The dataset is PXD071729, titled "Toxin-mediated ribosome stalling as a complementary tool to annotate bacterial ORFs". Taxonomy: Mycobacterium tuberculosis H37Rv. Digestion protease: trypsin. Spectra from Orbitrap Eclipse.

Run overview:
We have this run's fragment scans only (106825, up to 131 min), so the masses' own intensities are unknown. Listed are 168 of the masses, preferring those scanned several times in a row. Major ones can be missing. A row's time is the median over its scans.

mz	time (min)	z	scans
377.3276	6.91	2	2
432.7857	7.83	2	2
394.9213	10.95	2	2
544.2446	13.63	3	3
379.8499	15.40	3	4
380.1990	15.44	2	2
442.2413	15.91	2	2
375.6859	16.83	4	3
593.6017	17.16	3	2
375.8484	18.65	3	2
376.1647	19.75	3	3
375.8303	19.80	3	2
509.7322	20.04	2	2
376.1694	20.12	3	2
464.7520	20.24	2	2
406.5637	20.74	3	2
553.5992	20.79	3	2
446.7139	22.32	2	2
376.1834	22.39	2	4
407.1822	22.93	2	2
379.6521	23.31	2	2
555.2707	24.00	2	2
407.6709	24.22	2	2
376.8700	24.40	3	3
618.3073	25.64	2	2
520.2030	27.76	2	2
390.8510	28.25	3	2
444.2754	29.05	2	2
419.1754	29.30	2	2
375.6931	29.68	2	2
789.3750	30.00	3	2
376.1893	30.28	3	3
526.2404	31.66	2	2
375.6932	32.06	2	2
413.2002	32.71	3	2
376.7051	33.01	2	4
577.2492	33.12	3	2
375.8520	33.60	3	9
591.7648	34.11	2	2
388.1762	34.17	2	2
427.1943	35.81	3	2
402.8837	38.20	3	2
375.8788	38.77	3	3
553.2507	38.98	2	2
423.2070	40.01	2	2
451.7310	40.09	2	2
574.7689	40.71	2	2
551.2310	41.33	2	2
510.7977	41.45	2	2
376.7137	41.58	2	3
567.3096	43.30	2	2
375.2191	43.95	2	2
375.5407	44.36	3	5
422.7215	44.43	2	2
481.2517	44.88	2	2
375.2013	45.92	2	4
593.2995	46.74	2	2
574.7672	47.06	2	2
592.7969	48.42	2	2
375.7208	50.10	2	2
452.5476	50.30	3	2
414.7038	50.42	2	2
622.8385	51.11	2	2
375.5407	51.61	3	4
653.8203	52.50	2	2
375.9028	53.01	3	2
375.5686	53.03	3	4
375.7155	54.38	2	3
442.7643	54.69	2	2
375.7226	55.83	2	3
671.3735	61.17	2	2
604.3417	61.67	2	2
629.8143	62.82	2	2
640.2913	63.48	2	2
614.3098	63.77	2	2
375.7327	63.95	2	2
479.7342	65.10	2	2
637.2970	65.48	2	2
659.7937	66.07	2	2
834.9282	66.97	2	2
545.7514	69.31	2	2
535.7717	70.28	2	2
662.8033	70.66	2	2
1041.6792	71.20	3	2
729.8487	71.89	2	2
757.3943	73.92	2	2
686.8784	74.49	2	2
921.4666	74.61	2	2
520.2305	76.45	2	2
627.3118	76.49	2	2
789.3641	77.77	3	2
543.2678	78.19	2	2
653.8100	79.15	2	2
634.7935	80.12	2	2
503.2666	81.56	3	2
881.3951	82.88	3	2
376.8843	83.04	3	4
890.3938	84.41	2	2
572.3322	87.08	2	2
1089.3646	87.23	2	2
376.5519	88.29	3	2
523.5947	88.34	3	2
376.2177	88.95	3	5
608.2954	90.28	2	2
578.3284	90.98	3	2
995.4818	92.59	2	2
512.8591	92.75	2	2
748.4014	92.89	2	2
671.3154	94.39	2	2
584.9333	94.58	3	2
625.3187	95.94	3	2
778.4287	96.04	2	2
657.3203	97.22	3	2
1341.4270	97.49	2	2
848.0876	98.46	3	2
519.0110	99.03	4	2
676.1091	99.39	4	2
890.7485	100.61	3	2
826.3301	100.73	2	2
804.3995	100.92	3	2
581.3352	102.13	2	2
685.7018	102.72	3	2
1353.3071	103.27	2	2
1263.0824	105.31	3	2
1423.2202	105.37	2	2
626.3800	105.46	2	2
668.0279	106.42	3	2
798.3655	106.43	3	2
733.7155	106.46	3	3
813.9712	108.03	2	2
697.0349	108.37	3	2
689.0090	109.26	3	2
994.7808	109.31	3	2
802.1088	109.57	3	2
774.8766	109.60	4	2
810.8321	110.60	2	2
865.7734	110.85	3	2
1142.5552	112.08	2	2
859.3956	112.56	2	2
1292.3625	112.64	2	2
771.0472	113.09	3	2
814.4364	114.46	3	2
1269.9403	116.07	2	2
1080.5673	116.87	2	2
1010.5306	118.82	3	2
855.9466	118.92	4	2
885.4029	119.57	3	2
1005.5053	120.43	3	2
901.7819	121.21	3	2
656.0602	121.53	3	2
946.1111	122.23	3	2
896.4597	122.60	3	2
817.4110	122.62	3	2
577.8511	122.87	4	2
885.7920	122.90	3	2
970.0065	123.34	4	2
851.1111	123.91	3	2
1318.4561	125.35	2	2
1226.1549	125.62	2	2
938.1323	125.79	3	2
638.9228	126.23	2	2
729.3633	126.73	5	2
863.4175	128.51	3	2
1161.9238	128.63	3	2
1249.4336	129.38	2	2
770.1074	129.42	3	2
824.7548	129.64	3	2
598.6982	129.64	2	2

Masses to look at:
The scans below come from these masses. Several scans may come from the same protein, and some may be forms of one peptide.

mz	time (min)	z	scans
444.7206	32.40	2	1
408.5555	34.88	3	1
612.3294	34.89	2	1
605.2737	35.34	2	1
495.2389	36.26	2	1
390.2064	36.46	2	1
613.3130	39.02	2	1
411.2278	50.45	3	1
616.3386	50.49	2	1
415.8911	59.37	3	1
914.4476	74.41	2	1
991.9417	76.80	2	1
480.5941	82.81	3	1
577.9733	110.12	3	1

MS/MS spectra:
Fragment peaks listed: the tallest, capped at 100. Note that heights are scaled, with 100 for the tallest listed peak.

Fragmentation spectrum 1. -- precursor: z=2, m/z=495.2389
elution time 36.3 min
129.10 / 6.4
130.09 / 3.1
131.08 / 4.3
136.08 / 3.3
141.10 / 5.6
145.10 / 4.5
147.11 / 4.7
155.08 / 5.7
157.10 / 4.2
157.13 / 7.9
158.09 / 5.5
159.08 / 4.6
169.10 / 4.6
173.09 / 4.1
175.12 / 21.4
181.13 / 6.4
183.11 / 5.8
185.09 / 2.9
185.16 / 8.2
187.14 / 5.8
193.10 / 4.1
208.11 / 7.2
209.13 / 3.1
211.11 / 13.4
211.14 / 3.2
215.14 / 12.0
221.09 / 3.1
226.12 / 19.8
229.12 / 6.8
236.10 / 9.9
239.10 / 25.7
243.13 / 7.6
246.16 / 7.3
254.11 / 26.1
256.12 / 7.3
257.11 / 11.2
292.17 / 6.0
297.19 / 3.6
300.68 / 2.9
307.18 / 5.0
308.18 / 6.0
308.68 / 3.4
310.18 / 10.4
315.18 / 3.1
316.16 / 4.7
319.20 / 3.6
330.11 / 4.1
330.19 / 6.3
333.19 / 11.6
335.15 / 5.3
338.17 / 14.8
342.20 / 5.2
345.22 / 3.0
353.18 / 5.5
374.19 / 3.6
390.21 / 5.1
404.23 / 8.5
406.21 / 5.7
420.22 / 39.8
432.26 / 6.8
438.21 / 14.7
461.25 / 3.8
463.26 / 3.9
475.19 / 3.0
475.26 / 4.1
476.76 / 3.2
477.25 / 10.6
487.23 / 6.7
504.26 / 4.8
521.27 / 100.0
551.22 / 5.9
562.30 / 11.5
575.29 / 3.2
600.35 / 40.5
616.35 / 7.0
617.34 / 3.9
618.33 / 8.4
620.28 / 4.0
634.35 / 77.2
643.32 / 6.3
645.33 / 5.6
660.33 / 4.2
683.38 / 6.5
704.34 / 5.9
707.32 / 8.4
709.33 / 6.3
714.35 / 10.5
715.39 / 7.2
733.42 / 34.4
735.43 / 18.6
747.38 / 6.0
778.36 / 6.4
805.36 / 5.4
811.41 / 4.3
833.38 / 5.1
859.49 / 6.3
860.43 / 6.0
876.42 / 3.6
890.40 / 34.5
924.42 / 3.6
Best match: VGEENAGWK
Confidence in the match: high
Matched peaks:
a2+: 129.10
y1-NH3+: 130.09
y1+: 147.11
b2+: 157.10
y2-NH3+: 316.16
y2+: 333.19
y3+: 390.21
y4+: 461.25
y5+: 575.29
y6+: 704.34
y7+: 833.38
y8+: 890.40
Looks chimeric with: ATATTISQM[Oxidation]SASAAR/3 at m/z 494.91, with b2+ 173.09, y1+ 175.12, y2+ 246.16, y4+ 404.23, y5+ 475.26, y6+ 562.30, y7+ 709.33, y9+ 924.42

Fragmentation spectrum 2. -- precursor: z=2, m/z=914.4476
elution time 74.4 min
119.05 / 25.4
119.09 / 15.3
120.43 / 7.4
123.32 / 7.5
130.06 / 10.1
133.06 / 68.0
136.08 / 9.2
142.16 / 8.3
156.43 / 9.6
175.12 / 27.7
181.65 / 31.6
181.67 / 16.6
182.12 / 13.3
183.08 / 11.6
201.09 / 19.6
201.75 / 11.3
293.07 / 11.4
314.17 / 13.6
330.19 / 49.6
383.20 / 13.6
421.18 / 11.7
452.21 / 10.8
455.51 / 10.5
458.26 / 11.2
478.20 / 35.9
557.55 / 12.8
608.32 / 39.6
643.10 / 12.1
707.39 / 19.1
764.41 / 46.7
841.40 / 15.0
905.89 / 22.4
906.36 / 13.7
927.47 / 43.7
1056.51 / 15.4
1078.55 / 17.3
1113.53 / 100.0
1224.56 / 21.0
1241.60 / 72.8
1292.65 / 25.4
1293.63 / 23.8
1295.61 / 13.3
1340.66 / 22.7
Best match: EALSSVQGEYGVGNVYR
Confidence in the match: very high
Matched peaks:
imm(Y): 136.08
y1+: 175.12
b2-H2O+: 183.08
b2+: 201.09
b3+: 314.17
b4-H2O+: 383.20
internal QGEY: 478.20
y5+: 608.32
y6+: 707.39
y7+: 764.41
y8+: 927.47
y9+: 1056.51
y10+: 1113.53
y11-NH3+: 1224.56
y11+: 1241.60
y12+: 1340.66

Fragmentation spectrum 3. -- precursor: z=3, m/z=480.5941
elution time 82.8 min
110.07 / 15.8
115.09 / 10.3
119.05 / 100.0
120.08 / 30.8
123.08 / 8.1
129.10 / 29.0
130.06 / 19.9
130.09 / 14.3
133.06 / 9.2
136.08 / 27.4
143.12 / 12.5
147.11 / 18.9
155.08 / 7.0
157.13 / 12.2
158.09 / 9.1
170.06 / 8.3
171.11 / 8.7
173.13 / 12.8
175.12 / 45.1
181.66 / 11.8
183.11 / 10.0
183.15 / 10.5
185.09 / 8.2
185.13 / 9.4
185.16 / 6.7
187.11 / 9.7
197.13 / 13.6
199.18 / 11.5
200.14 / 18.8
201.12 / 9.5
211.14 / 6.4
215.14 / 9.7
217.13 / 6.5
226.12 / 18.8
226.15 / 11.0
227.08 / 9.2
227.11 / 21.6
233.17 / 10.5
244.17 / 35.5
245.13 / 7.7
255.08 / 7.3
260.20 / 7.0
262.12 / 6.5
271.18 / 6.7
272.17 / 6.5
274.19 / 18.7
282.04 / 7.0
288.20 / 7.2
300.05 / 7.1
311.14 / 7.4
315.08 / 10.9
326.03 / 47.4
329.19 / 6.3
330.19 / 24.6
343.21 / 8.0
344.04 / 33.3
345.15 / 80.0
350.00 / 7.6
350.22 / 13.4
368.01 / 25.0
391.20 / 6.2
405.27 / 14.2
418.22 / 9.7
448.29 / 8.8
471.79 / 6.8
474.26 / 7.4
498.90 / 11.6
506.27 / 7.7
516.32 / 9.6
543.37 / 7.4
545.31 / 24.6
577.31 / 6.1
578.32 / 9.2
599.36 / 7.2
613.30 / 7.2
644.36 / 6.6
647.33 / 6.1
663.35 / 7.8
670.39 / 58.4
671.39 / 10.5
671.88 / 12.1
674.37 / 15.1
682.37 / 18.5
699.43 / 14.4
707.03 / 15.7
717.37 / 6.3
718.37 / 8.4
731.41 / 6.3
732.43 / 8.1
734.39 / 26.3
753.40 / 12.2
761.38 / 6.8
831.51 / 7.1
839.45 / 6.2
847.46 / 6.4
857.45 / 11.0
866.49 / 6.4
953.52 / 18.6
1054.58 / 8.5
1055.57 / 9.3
Best match: LGNTTSLAHGPFPK
Confidence in the match: very high
Matched peaks:
imm(H): 110.07
imm(F): 120.08
y1-H2O+: 129.10
y1-NH3+: 130.09
a2+: 143.12
y1+: 147.11
b2+: 171.11
y2-H2O+: 226.15
y2+: 244.17
y5+: 545.31
y11++: 578.32
b13++: 647.33
y6+: 682.37
y7+: 753.40
y8+: 866.49
y9+: 953.52
y10+: 1054.58
y10+ iso1: 1055.57

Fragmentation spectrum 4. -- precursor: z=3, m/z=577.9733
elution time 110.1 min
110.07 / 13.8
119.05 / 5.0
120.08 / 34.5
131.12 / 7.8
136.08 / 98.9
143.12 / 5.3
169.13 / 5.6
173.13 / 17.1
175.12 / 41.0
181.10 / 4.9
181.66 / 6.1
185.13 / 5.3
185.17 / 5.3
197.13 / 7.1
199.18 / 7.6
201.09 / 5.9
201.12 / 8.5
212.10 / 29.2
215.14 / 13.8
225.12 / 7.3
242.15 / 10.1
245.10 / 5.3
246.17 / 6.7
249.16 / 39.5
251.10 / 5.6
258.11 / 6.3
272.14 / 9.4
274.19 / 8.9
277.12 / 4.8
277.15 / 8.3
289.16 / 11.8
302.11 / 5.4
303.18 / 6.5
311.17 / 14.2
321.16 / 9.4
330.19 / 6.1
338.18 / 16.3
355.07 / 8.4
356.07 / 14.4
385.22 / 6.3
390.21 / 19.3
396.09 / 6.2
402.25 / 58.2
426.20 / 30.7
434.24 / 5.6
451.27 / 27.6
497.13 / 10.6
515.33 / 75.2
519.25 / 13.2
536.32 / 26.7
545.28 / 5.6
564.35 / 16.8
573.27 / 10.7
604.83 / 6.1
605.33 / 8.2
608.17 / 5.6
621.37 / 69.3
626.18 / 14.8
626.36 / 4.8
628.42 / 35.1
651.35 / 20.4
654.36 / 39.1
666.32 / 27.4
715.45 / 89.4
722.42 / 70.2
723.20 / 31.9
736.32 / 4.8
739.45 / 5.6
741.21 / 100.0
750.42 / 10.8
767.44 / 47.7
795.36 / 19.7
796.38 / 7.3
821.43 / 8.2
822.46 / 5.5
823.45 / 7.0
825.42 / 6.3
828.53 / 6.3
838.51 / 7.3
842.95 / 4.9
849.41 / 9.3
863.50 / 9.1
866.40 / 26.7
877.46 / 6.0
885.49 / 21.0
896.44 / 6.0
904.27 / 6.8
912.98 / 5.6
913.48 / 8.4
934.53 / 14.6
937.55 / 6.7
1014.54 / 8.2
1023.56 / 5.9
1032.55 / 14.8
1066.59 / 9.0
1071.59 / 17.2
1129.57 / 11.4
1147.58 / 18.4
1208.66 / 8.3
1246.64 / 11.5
Best match: ARPISELVAEFESGAR
Confidence in the match: very high
Matched peaks:
imm(F): 120.08
y1+: 175.12
y3+: 303.18
y4+: 390.21
y5+: 519.25
b6+: 654.36
y6+: 666.32
a7+: 739.45
b7-NH3+: 750.42
b7+: 767.44
y7+: 795.36
y8+: 866.40
b9+: 937.55
b10+: 1066.59
Looks chimeric with: LYPNVDFYTGLIYR/3 at m/z 578.64, with b2+ 277.15, y2+ 338.18, y3+ 451.27, y4+ 564.35, y5+ 621.37, y6+ 722.42, b7+ 849.41, y7+ 885.49, y8+ 1032.55, y9+ 1147.58, y10+ 1246.64

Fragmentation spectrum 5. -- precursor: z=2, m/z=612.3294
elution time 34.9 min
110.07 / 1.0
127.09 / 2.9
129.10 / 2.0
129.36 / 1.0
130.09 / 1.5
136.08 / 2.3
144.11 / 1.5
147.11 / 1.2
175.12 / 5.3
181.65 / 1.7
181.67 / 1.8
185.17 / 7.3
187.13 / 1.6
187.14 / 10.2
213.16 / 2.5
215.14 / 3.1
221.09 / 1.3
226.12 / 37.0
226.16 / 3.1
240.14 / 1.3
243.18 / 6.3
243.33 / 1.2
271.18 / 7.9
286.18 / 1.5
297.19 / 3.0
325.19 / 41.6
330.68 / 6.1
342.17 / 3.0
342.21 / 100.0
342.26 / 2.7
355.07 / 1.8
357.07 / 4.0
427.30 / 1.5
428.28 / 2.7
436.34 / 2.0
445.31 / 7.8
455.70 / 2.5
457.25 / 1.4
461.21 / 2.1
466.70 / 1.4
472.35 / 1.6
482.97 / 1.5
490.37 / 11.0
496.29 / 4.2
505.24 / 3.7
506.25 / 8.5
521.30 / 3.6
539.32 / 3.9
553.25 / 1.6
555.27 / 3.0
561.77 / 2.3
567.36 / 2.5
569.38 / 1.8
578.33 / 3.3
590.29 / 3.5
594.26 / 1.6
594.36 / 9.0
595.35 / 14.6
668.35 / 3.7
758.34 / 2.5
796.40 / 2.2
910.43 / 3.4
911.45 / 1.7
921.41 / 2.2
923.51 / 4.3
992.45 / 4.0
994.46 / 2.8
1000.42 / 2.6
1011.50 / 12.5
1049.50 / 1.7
Best match: LVTNQLNHER
Confidence in the match: high
Matched peaks:
imm(H): 110.07
y1+: 175.12
a2+: 185.17
b2+: 213.16
y8++: 506.25
y4+: 555.27
y5+: 668.35
y6+: 796.40
y8-NH3+: 994.46
y8+: 1011.50

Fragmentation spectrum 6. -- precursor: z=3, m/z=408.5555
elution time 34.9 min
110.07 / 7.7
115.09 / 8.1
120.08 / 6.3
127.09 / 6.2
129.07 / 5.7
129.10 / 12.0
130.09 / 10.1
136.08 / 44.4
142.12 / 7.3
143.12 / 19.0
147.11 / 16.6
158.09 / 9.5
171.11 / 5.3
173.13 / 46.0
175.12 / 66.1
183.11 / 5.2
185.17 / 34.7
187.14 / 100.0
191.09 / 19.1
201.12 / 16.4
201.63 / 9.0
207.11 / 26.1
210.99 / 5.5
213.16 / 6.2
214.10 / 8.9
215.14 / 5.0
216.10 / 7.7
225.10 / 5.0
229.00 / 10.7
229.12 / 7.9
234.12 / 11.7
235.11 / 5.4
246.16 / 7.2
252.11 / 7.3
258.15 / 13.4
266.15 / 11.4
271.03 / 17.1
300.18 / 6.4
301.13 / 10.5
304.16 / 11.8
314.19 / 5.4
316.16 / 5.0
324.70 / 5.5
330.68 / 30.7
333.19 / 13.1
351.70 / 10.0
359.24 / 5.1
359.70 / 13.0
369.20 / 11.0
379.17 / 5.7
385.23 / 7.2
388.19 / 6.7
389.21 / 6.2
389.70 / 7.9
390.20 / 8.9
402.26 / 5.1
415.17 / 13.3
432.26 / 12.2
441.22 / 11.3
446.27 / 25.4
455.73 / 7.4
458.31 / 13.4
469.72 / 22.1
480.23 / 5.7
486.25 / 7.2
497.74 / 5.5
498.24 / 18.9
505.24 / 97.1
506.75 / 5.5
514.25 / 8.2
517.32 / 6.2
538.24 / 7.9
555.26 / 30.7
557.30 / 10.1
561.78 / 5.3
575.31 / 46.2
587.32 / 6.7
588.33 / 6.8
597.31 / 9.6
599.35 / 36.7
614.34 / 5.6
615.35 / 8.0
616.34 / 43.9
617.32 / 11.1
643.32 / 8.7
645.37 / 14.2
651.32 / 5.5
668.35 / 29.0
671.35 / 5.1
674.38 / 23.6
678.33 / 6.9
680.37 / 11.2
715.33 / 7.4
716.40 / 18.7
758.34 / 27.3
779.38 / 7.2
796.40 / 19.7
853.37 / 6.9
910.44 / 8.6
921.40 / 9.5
The same neutral mass as scan 5, at another charge and at about the same time. Recurring here: scan 5's b2+, y1+, y4+, y5+ and y6+.
Best match: LVTNQLNHER
Confidence in the match: very high
Matched peaks:
imm(H): 110.07
y1-NH3+: 158.09
y1+: 175.12
a2+: 185.17
b2+: 213.16
y2+: 304.16
y6-H2O++: 389.70
y6-NH3++: 390.20
y3+: 441.22
y7++: 455.73
y8-NH3++: 497.74
y4-NH3+: 538.24
y4+: 555.26
y5-NH3+: 651.32
y5+: 668.35
y6-NH3+: 779.38
y6+: 796.40
y7+: 910.44
Looks chimeric with: YHNVLVEGHR/3 at m/z 408.55, with b2+ 301.13, y3+ 369.20, b3+ 415.17, y4+ 498.24, y5+ 597.31

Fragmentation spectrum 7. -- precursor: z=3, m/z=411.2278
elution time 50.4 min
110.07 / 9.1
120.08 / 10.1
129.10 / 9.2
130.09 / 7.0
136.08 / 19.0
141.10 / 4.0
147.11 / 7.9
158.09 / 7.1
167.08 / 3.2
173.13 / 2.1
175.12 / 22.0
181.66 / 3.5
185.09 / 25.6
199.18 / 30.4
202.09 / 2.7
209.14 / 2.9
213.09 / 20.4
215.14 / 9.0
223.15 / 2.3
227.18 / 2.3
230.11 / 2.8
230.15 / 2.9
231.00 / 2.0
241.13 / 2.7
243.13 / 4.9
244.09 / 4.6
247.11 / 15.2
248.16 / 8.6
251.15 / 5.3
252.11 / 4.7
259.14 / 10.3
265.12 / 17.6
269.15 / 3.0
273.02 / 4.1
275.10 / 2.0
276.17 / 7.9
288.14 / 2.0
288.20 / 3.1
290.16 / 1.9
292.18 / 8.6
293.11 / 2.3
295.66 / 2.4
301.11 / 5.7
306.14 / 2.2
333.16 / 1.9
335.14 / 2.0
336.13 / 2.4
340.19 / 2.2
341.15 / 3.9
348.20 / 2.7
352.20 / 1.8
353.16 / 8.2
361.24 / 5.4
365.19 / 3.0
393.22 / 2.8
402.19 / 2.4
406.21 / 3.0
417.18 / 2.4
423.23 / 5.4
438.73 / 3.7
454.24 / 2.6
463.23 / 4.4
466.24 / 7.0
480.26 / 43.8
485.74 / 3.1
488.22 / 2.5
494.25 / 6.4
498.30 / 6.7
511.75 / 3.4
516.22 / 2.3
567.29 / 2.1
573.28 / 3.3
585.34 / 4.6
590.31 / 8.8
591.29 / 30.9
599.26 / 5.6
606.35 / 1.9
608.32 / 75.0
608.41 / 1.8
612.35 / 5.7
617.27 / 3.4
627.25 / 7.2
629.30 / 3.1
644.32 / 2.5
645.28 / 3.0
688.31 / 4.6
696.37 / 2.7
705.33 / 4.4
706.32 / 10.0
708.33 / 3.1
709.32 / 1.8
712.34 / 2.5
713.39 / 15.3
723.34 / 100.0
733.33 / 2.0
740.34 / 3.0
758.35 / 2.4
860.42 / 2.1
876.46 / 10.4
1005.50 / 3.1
Best match: LIEYTNHLTK
Confidence in the match: very high
Matched peaks:
imm(H): 110.07
y1-H2O+: 129.10
y1-NH3+: 130.09
imm(Y): 136.08
y1+: 147.11
a2+: 199.18
b2+: 227.18
y2-H2O+: 230.15
y2+: 248.16
y3+: 361.24
y7++: 438.73
y8-H2O++: 494.25
y4+: 498.30
y5+: 612.35
y6-NH3+: 696.37
y6+: 713.39
y7+: 876.46
y8+: 1005.50

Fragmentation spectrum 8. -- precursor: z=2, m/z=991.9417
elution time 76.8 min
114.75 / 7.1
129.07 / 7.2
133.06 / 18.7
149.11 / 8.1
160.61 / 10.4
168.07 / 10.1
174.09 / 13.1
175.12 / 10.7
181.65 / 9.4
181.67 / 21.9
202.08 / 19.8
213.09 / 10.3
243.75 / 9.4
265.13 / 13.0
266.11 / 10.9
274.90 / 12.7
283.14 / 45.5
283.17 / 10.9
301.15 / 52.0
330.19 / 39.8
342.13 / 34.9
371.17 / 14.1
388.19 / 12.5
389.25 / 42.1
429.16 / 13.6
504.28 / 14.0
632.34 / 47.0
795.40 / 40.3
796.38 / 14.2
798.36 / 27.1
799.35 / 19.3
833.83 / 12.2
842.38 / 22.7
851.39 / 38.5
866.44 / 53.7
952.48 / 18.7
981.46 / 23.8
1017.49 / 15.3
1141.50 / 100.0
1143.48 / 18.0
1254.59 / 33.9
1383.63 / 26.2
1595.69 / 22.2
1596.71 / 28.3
Best match: NSVSPDEIC[Carbamidomethyl]DAYGADTLR
Confidence in the match: very high
Matched peaks:
internal GA: 129.07
a2+: 174.09
y1+: 175.12
b2+: 202.08
internal PD: 213.09
b3-H2O+: 283.14
b3+: 301.15
internal PDE: 342.13
b4+: 388.19
y3+: 389.25
internal SPDE: 429.16
y4+: 504.28
y6+: 632.34
y7+: 795.40
y14++: 798.36
b8+: 842.38
y8+: 866.44
y9+: 981.46
y10+: 1141.50
y11+: 1254.59
y12+: 1383.63
y14+: 1595.69

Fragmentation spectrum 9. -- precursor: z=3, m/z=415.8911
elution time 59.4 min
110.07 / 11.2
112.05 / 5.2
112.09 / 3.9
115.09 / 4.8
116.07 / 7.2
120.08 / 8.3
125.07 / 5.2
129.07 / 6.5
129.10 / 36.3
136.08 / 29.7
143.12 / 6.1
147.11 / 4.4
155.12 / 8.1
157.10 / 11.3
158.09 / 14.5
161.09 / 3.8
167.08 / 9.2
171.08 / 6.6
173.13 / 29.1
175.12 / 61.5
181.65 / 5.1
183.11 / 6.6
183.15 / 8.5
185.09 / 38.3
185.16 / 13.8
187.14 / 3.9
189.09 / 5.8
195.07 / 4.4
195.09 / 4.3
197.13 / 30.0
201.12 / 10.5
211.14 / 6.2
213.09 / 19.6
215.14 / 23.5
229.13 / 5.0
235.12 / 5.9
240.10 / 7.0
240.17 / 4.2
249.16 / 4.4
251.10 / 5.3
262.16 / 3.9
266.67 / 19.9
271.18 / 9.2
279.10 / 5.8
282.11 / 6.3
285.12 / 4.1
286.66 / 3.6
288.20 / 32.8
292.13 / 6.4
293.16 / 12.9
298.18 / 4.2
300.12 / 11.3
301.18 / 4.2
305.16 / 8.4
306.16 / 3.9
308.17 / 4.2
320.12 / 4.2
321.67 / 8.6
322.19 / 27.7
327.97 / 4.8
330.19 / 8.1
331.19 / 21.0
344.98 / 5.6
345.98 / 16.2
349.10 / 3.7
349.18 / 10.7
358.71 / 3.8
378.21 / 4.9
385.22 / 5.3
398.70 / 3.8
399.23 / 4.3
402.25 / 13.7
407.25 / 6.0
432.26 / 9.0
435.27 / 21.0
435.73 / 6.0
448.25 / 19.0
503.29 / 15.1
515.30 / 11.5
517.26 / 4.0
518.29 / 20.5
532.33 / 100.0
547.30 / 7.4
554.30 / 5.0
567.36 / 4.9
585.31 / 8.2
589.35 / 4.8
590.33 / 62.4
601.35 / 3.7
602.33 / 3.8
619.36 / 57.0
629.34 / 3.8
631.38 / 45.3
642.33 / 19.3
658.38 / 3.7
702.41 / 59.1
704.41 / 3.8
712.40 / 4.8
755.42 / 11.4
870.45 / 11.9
Best match: VLYDLGHVSSR
Confidence in the match: very high
Matched peaks:
imm(H): 110.07
imm(R-NH3): 112.09
imm(Y): 136.08
y1-NH3+: 158.09
y1+: 175.12
a2+: 185.16
y5++: 293.16
y6++: 321.67
y3+: 349.18
y7++: 378.21
y8++: 435.73
y4+: 448.25
y9++: 517.26
y5+: 585.31
y6+: 642.33
y7+: 755.42
y8+: 870.45
Looks chimeric with: DPSPLFR/2 at m/z 416.22, with b2+ 213.09, b3+ 300.12, y2+ 322.19, y3+ 435.27, y4+ 532.33, y5+ 619.36

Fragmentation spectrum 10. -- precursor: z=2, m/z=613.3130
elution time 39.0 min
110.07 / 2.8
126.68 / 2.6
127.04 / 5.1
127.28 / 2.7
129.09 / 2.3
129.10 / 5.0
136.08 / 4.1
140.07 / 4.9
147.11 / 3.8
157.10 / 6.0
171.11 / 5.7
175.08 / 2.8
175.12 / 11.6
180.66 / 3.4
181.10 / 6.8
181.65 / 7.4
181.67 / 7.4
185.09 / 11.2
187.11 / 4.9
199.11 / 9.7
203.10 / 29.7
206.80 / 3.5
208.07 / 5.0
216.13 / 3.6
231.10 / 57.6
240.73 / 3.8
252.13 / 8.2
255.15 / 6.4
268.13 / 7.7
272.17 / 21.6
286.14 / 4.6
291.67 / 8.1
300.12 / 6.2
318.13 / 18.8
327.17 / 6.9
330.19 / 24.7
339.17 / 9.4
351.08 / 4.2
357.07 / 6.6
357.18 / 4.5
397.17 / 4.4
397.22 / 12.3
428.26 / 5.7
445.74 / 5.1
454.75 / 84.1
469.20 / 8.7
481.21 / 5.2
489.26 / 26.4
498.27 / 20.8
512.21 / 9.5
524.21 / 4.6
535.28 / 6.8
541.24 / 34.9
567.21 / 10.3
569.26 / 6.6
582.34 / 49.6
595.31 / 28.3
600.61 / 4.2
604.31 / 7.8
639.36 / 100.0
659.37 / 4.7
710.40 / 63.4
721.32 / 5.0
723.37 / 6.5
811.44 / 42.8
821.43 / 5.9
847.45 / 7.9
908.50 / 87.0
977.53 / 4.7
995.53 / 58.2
Best match: TESPTAGPGGVPR
Confidence in the match: very high
Matched peaks:
internal GV-CO: 129.10
internal GV: 157.10
internal PT-CO: 171.11
y1+: 175.12
internal PT-H2O: 181.10
internal SP: 185.09
internal PT: 199.11
a2+: 203.10
b2+: 231.10
y2-NH3+: 255.15
internal SPT-H2O: 268.13
y2+: 272.17
internal SPT: 286.14
y6++: 291.67
b3-H2O+: 300.12
b3+: 318.13
internal PTAG: 327.17
internal SPTA: 357.18
y9-H2O++: 397.22
y4+: 428.26
y10-H2O++: 445.74
y10++: 454.75
y11-H2O++: 489.26
y11++: 498.27
b6-H2O+: 569.26
y6+: 582.34
prec-H2O++: 604.31
y7+: 639.36
y8+: 710.40
y9+: 811.44
y10+: 908.50
y11+: 995.53

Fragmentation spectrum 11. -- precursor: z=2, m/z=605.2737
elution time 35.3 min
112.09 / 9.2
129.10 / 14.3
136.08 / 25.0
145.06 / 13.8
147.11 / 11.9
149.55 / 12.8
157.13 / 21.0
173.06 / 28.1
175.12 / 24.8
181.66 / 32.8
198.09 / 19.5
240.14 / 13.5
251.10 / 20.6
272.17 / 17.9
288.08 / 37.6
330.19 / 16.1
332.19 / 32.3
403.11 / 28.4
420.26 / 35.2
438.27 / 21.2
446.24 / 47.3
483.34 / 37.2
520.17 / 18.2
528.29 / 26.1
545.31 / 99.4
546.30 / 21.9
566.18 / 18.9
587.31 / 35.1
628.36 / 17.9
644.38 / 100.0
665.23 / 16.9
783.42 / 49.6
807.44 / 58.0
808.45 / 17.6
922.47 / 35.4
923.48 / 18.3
Best match: DGDDYVVNGQK
Confidence in the match: very high
Matched peaks:
y1-H2O+: 129.10
imm(Y): 136.08
a2+: 145.06
y1+: 147.11
b2+: 173.06
b3+: 288.08
y3+: 332.19
b4+: 403.11
y4+: 446.24
y5+: 545.31
b5+: 566.18
y6+: 644.38
y7+: 807.44
y8+: 922.47

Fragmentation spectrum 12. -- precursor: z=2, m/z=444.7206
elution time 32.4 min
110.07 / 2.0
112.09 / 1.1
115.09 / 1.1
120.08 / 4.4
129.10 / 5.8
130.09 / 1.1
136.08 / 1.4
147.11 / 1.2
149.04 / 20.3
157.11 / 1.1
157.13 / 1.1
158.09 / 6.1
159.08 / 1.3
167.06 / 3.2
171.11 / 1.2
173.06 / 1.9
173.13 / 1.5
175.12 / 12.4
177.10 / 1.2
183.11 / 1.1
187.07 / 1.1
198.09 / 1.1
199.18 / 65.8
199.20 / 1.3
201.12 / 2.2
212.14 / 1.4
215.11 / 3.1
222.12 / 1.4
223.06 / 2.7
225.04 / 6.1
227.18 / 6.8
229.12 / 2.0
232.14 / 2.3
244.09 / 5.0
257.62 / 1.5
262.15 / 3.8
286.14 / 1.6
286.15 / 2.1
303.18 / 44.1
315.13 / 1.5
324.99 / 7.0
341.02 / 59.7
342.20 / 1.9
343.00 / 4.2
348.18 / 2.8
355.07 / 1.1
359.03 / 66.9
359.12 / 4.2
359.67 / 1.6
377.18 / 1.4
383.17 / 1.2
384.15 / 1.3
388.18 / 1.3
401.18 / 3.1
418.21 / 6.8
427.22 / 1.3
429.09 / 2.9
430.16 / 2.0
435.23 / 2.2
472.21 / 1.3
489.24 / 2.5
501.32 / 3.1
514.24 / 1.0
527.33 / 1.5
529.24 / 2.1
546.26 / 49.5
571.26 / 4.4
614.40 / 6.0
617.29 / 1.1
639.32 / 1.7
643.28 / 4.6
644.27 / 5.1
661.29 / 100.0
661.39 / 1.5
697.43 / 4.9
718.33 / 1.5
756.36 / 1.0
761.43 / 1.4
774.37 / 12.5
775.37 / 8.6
Best match: LGFGHDSR
Confidence in the match: high
Matched peaks:
imm(H): 110.07
imm(R-NH3): 112.09
imm(F): 120.08
y1-H2O+: 157.11
y1-NH3+: 158.09
b2+: 171.11
y1+: 175.12
y4++: 257.62
y2+: 262.15
y6++: 359.67
y3+: 377.18
y7++: 388.18
y4+: 514.24
y5+: 571.26
y6+: 718.33
Looks chimeric with: LIDGADAGR/2 at m/z 444.23, with b2+ 227.18, y2+ 232.14, y3+ 303.18, b3+ 342.20, y4+ 418.21, y5+ 489.24, y6+ 546.26, y7+ 661.29, y8+ 774.37

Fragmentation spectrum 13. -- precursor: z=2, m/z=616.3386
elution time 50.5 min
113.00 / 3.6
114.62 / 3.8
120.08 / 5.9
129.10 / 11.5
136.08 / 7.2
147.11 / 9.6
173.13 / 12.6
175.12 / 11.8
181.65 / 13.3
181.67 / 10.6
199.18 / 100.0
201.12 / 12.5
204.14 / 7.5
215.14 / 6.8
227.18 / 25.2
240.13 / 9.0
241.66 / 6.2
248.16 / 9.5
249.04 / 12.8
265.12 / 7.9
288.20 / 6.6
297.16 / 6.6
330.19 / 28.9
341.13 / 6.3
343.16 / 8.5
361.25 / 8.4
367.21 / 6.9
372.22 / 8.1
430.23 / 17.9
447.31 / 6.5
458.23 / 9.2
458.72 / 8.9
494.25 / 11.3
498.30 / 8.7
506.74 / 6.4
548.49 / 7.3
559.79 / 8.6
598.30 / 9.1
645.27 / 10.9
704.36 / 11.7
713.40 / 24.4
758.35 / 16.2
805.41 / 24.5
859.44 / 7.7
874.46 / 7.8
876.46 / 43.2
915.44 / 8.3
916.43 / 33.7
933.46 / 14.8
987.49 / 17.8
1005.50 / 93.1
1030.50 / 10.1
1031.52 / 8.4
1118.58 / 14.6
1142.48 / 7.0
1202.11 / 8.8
Same neutral mass as scan 7, in a different charge state and at about the same time. Shared peaks include scan 7's b2+, y1+, y2+, y3+, y4+, y6+, y7+ and y8+.
Best match: LIEYTNHLTK
Confidence in the match: very high
Matched peaks:
y1-H2O+: 129.10
imm(Y): 136.08
y1+: 147.11
a2+: 199.18
internal LT: 215.14
b2+: 227.18
y2+: 248.16
internal YT: 265.12
y3+: 361.25
y8-H2O++: 494.25
y4+: 498.30
y9++: 559.79
y6+: 713.40
y7-NH3+: 859.44
y7+: 876.46
y8-H2O+: 987.49
y8+: 1005.50
y9+: 1118.58

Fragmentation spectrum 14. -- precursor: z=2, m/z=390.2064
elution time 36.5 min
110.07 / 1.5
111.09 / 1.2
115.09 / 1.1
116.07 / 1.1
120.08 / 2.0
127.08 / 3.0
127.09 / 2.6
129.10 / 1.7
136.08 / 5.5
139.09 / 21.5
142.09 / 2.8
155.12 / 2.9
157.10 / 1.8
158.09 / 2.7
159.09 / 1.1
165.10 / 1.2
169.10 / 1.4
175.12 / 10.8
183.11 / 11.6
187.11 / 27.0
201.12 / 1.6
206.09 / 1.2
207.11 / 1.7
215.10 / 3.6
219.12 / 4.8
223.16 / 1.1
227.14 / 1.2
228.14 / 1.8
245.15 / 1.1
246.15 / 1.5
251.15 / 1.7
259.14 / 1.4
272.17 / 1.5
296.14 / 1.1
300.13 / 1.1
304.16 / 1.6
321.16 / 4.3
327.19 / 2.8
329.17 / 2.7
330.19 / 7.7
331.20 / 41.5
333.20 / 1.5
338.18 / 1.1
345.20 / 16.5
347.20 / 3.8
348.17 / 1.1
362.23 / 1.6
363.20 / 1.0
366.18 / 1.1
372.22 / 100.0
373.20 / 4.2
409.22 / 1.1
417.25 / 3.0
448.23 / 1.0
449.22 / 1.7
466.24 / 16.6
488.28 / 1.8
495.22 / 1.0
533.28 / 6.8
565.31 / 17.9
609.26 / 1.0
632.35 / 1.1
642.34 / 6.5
Best match: DVVGAYR
Confidence in the match: high
Matched peaks:
imm(Y): 136.08
y1-NH3+: 158.09
y1+: 175.12
a2+: 187.11
b2+: 215.10
y2-NH3+: 321.16
y2+: 338.18
y3+: 409.22
y4-H2O+: 448.23
y4-NH3+: 449.22
y4+: 466.24
y5+: 565.31
Looks chimeric with: HLDENAALER/3 at m/z 389.86, with b2+ 251.15, y2+ 304.16, b3+ 366.18, y3+ 417.25, y4+ 488.28, b4+ 495.22, b5+ 609.26

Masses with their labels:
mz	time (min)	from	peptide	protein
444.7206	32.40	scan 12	LGFGHDSR	leuS
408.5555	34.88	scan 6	LVTNQLNHER	fadE26
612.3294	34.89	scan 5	LVTNQLNHER	fadE26
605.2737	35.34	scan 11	DGDDYVVNGQK	fadE26
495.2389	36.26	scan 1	VGEENAGWK	fadE26
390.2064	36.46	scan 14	DVVGAYR	leuS
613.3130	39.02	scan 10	TESPTAGPGGVPR	leuS
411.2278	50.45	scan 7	LIEYTNHLTK	leuS
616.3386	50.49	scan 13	LIEYTNHLTK	leuS
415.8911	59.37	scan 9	VLYDLGHVSSR	leuS
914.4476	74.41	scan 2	EALSSVQGEYGVGNVYR	fadE26
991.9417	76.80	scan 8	NSVSPDEIC[Carbamidomethyl]DAYGADTLR	leuS
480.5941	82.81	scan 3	LGNTTSLAHGPFPK	leuS
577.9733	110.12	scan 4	ARPISELVAEFESGAR	leuS

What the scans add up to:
- Scans 1, 2, 5, 6 and 11: 4 peptides of Acyl-CoA dehydrogenase FadE26 (fadE26, I6YCA3). These scans cover residues 30-46, 148-158 and 230-248 of its 400 residues.
- Scans 3, 4, 7, 8, 9, 10, 12, 13 and 14: 8 peptides of Leucine--tRNA ligase (leuS, P9WFV1). These scans cover residues 2-14, 152-159, 192-207, 675-685, 746-763, 782-788, 844-853 and 886-899 of its 969 residues.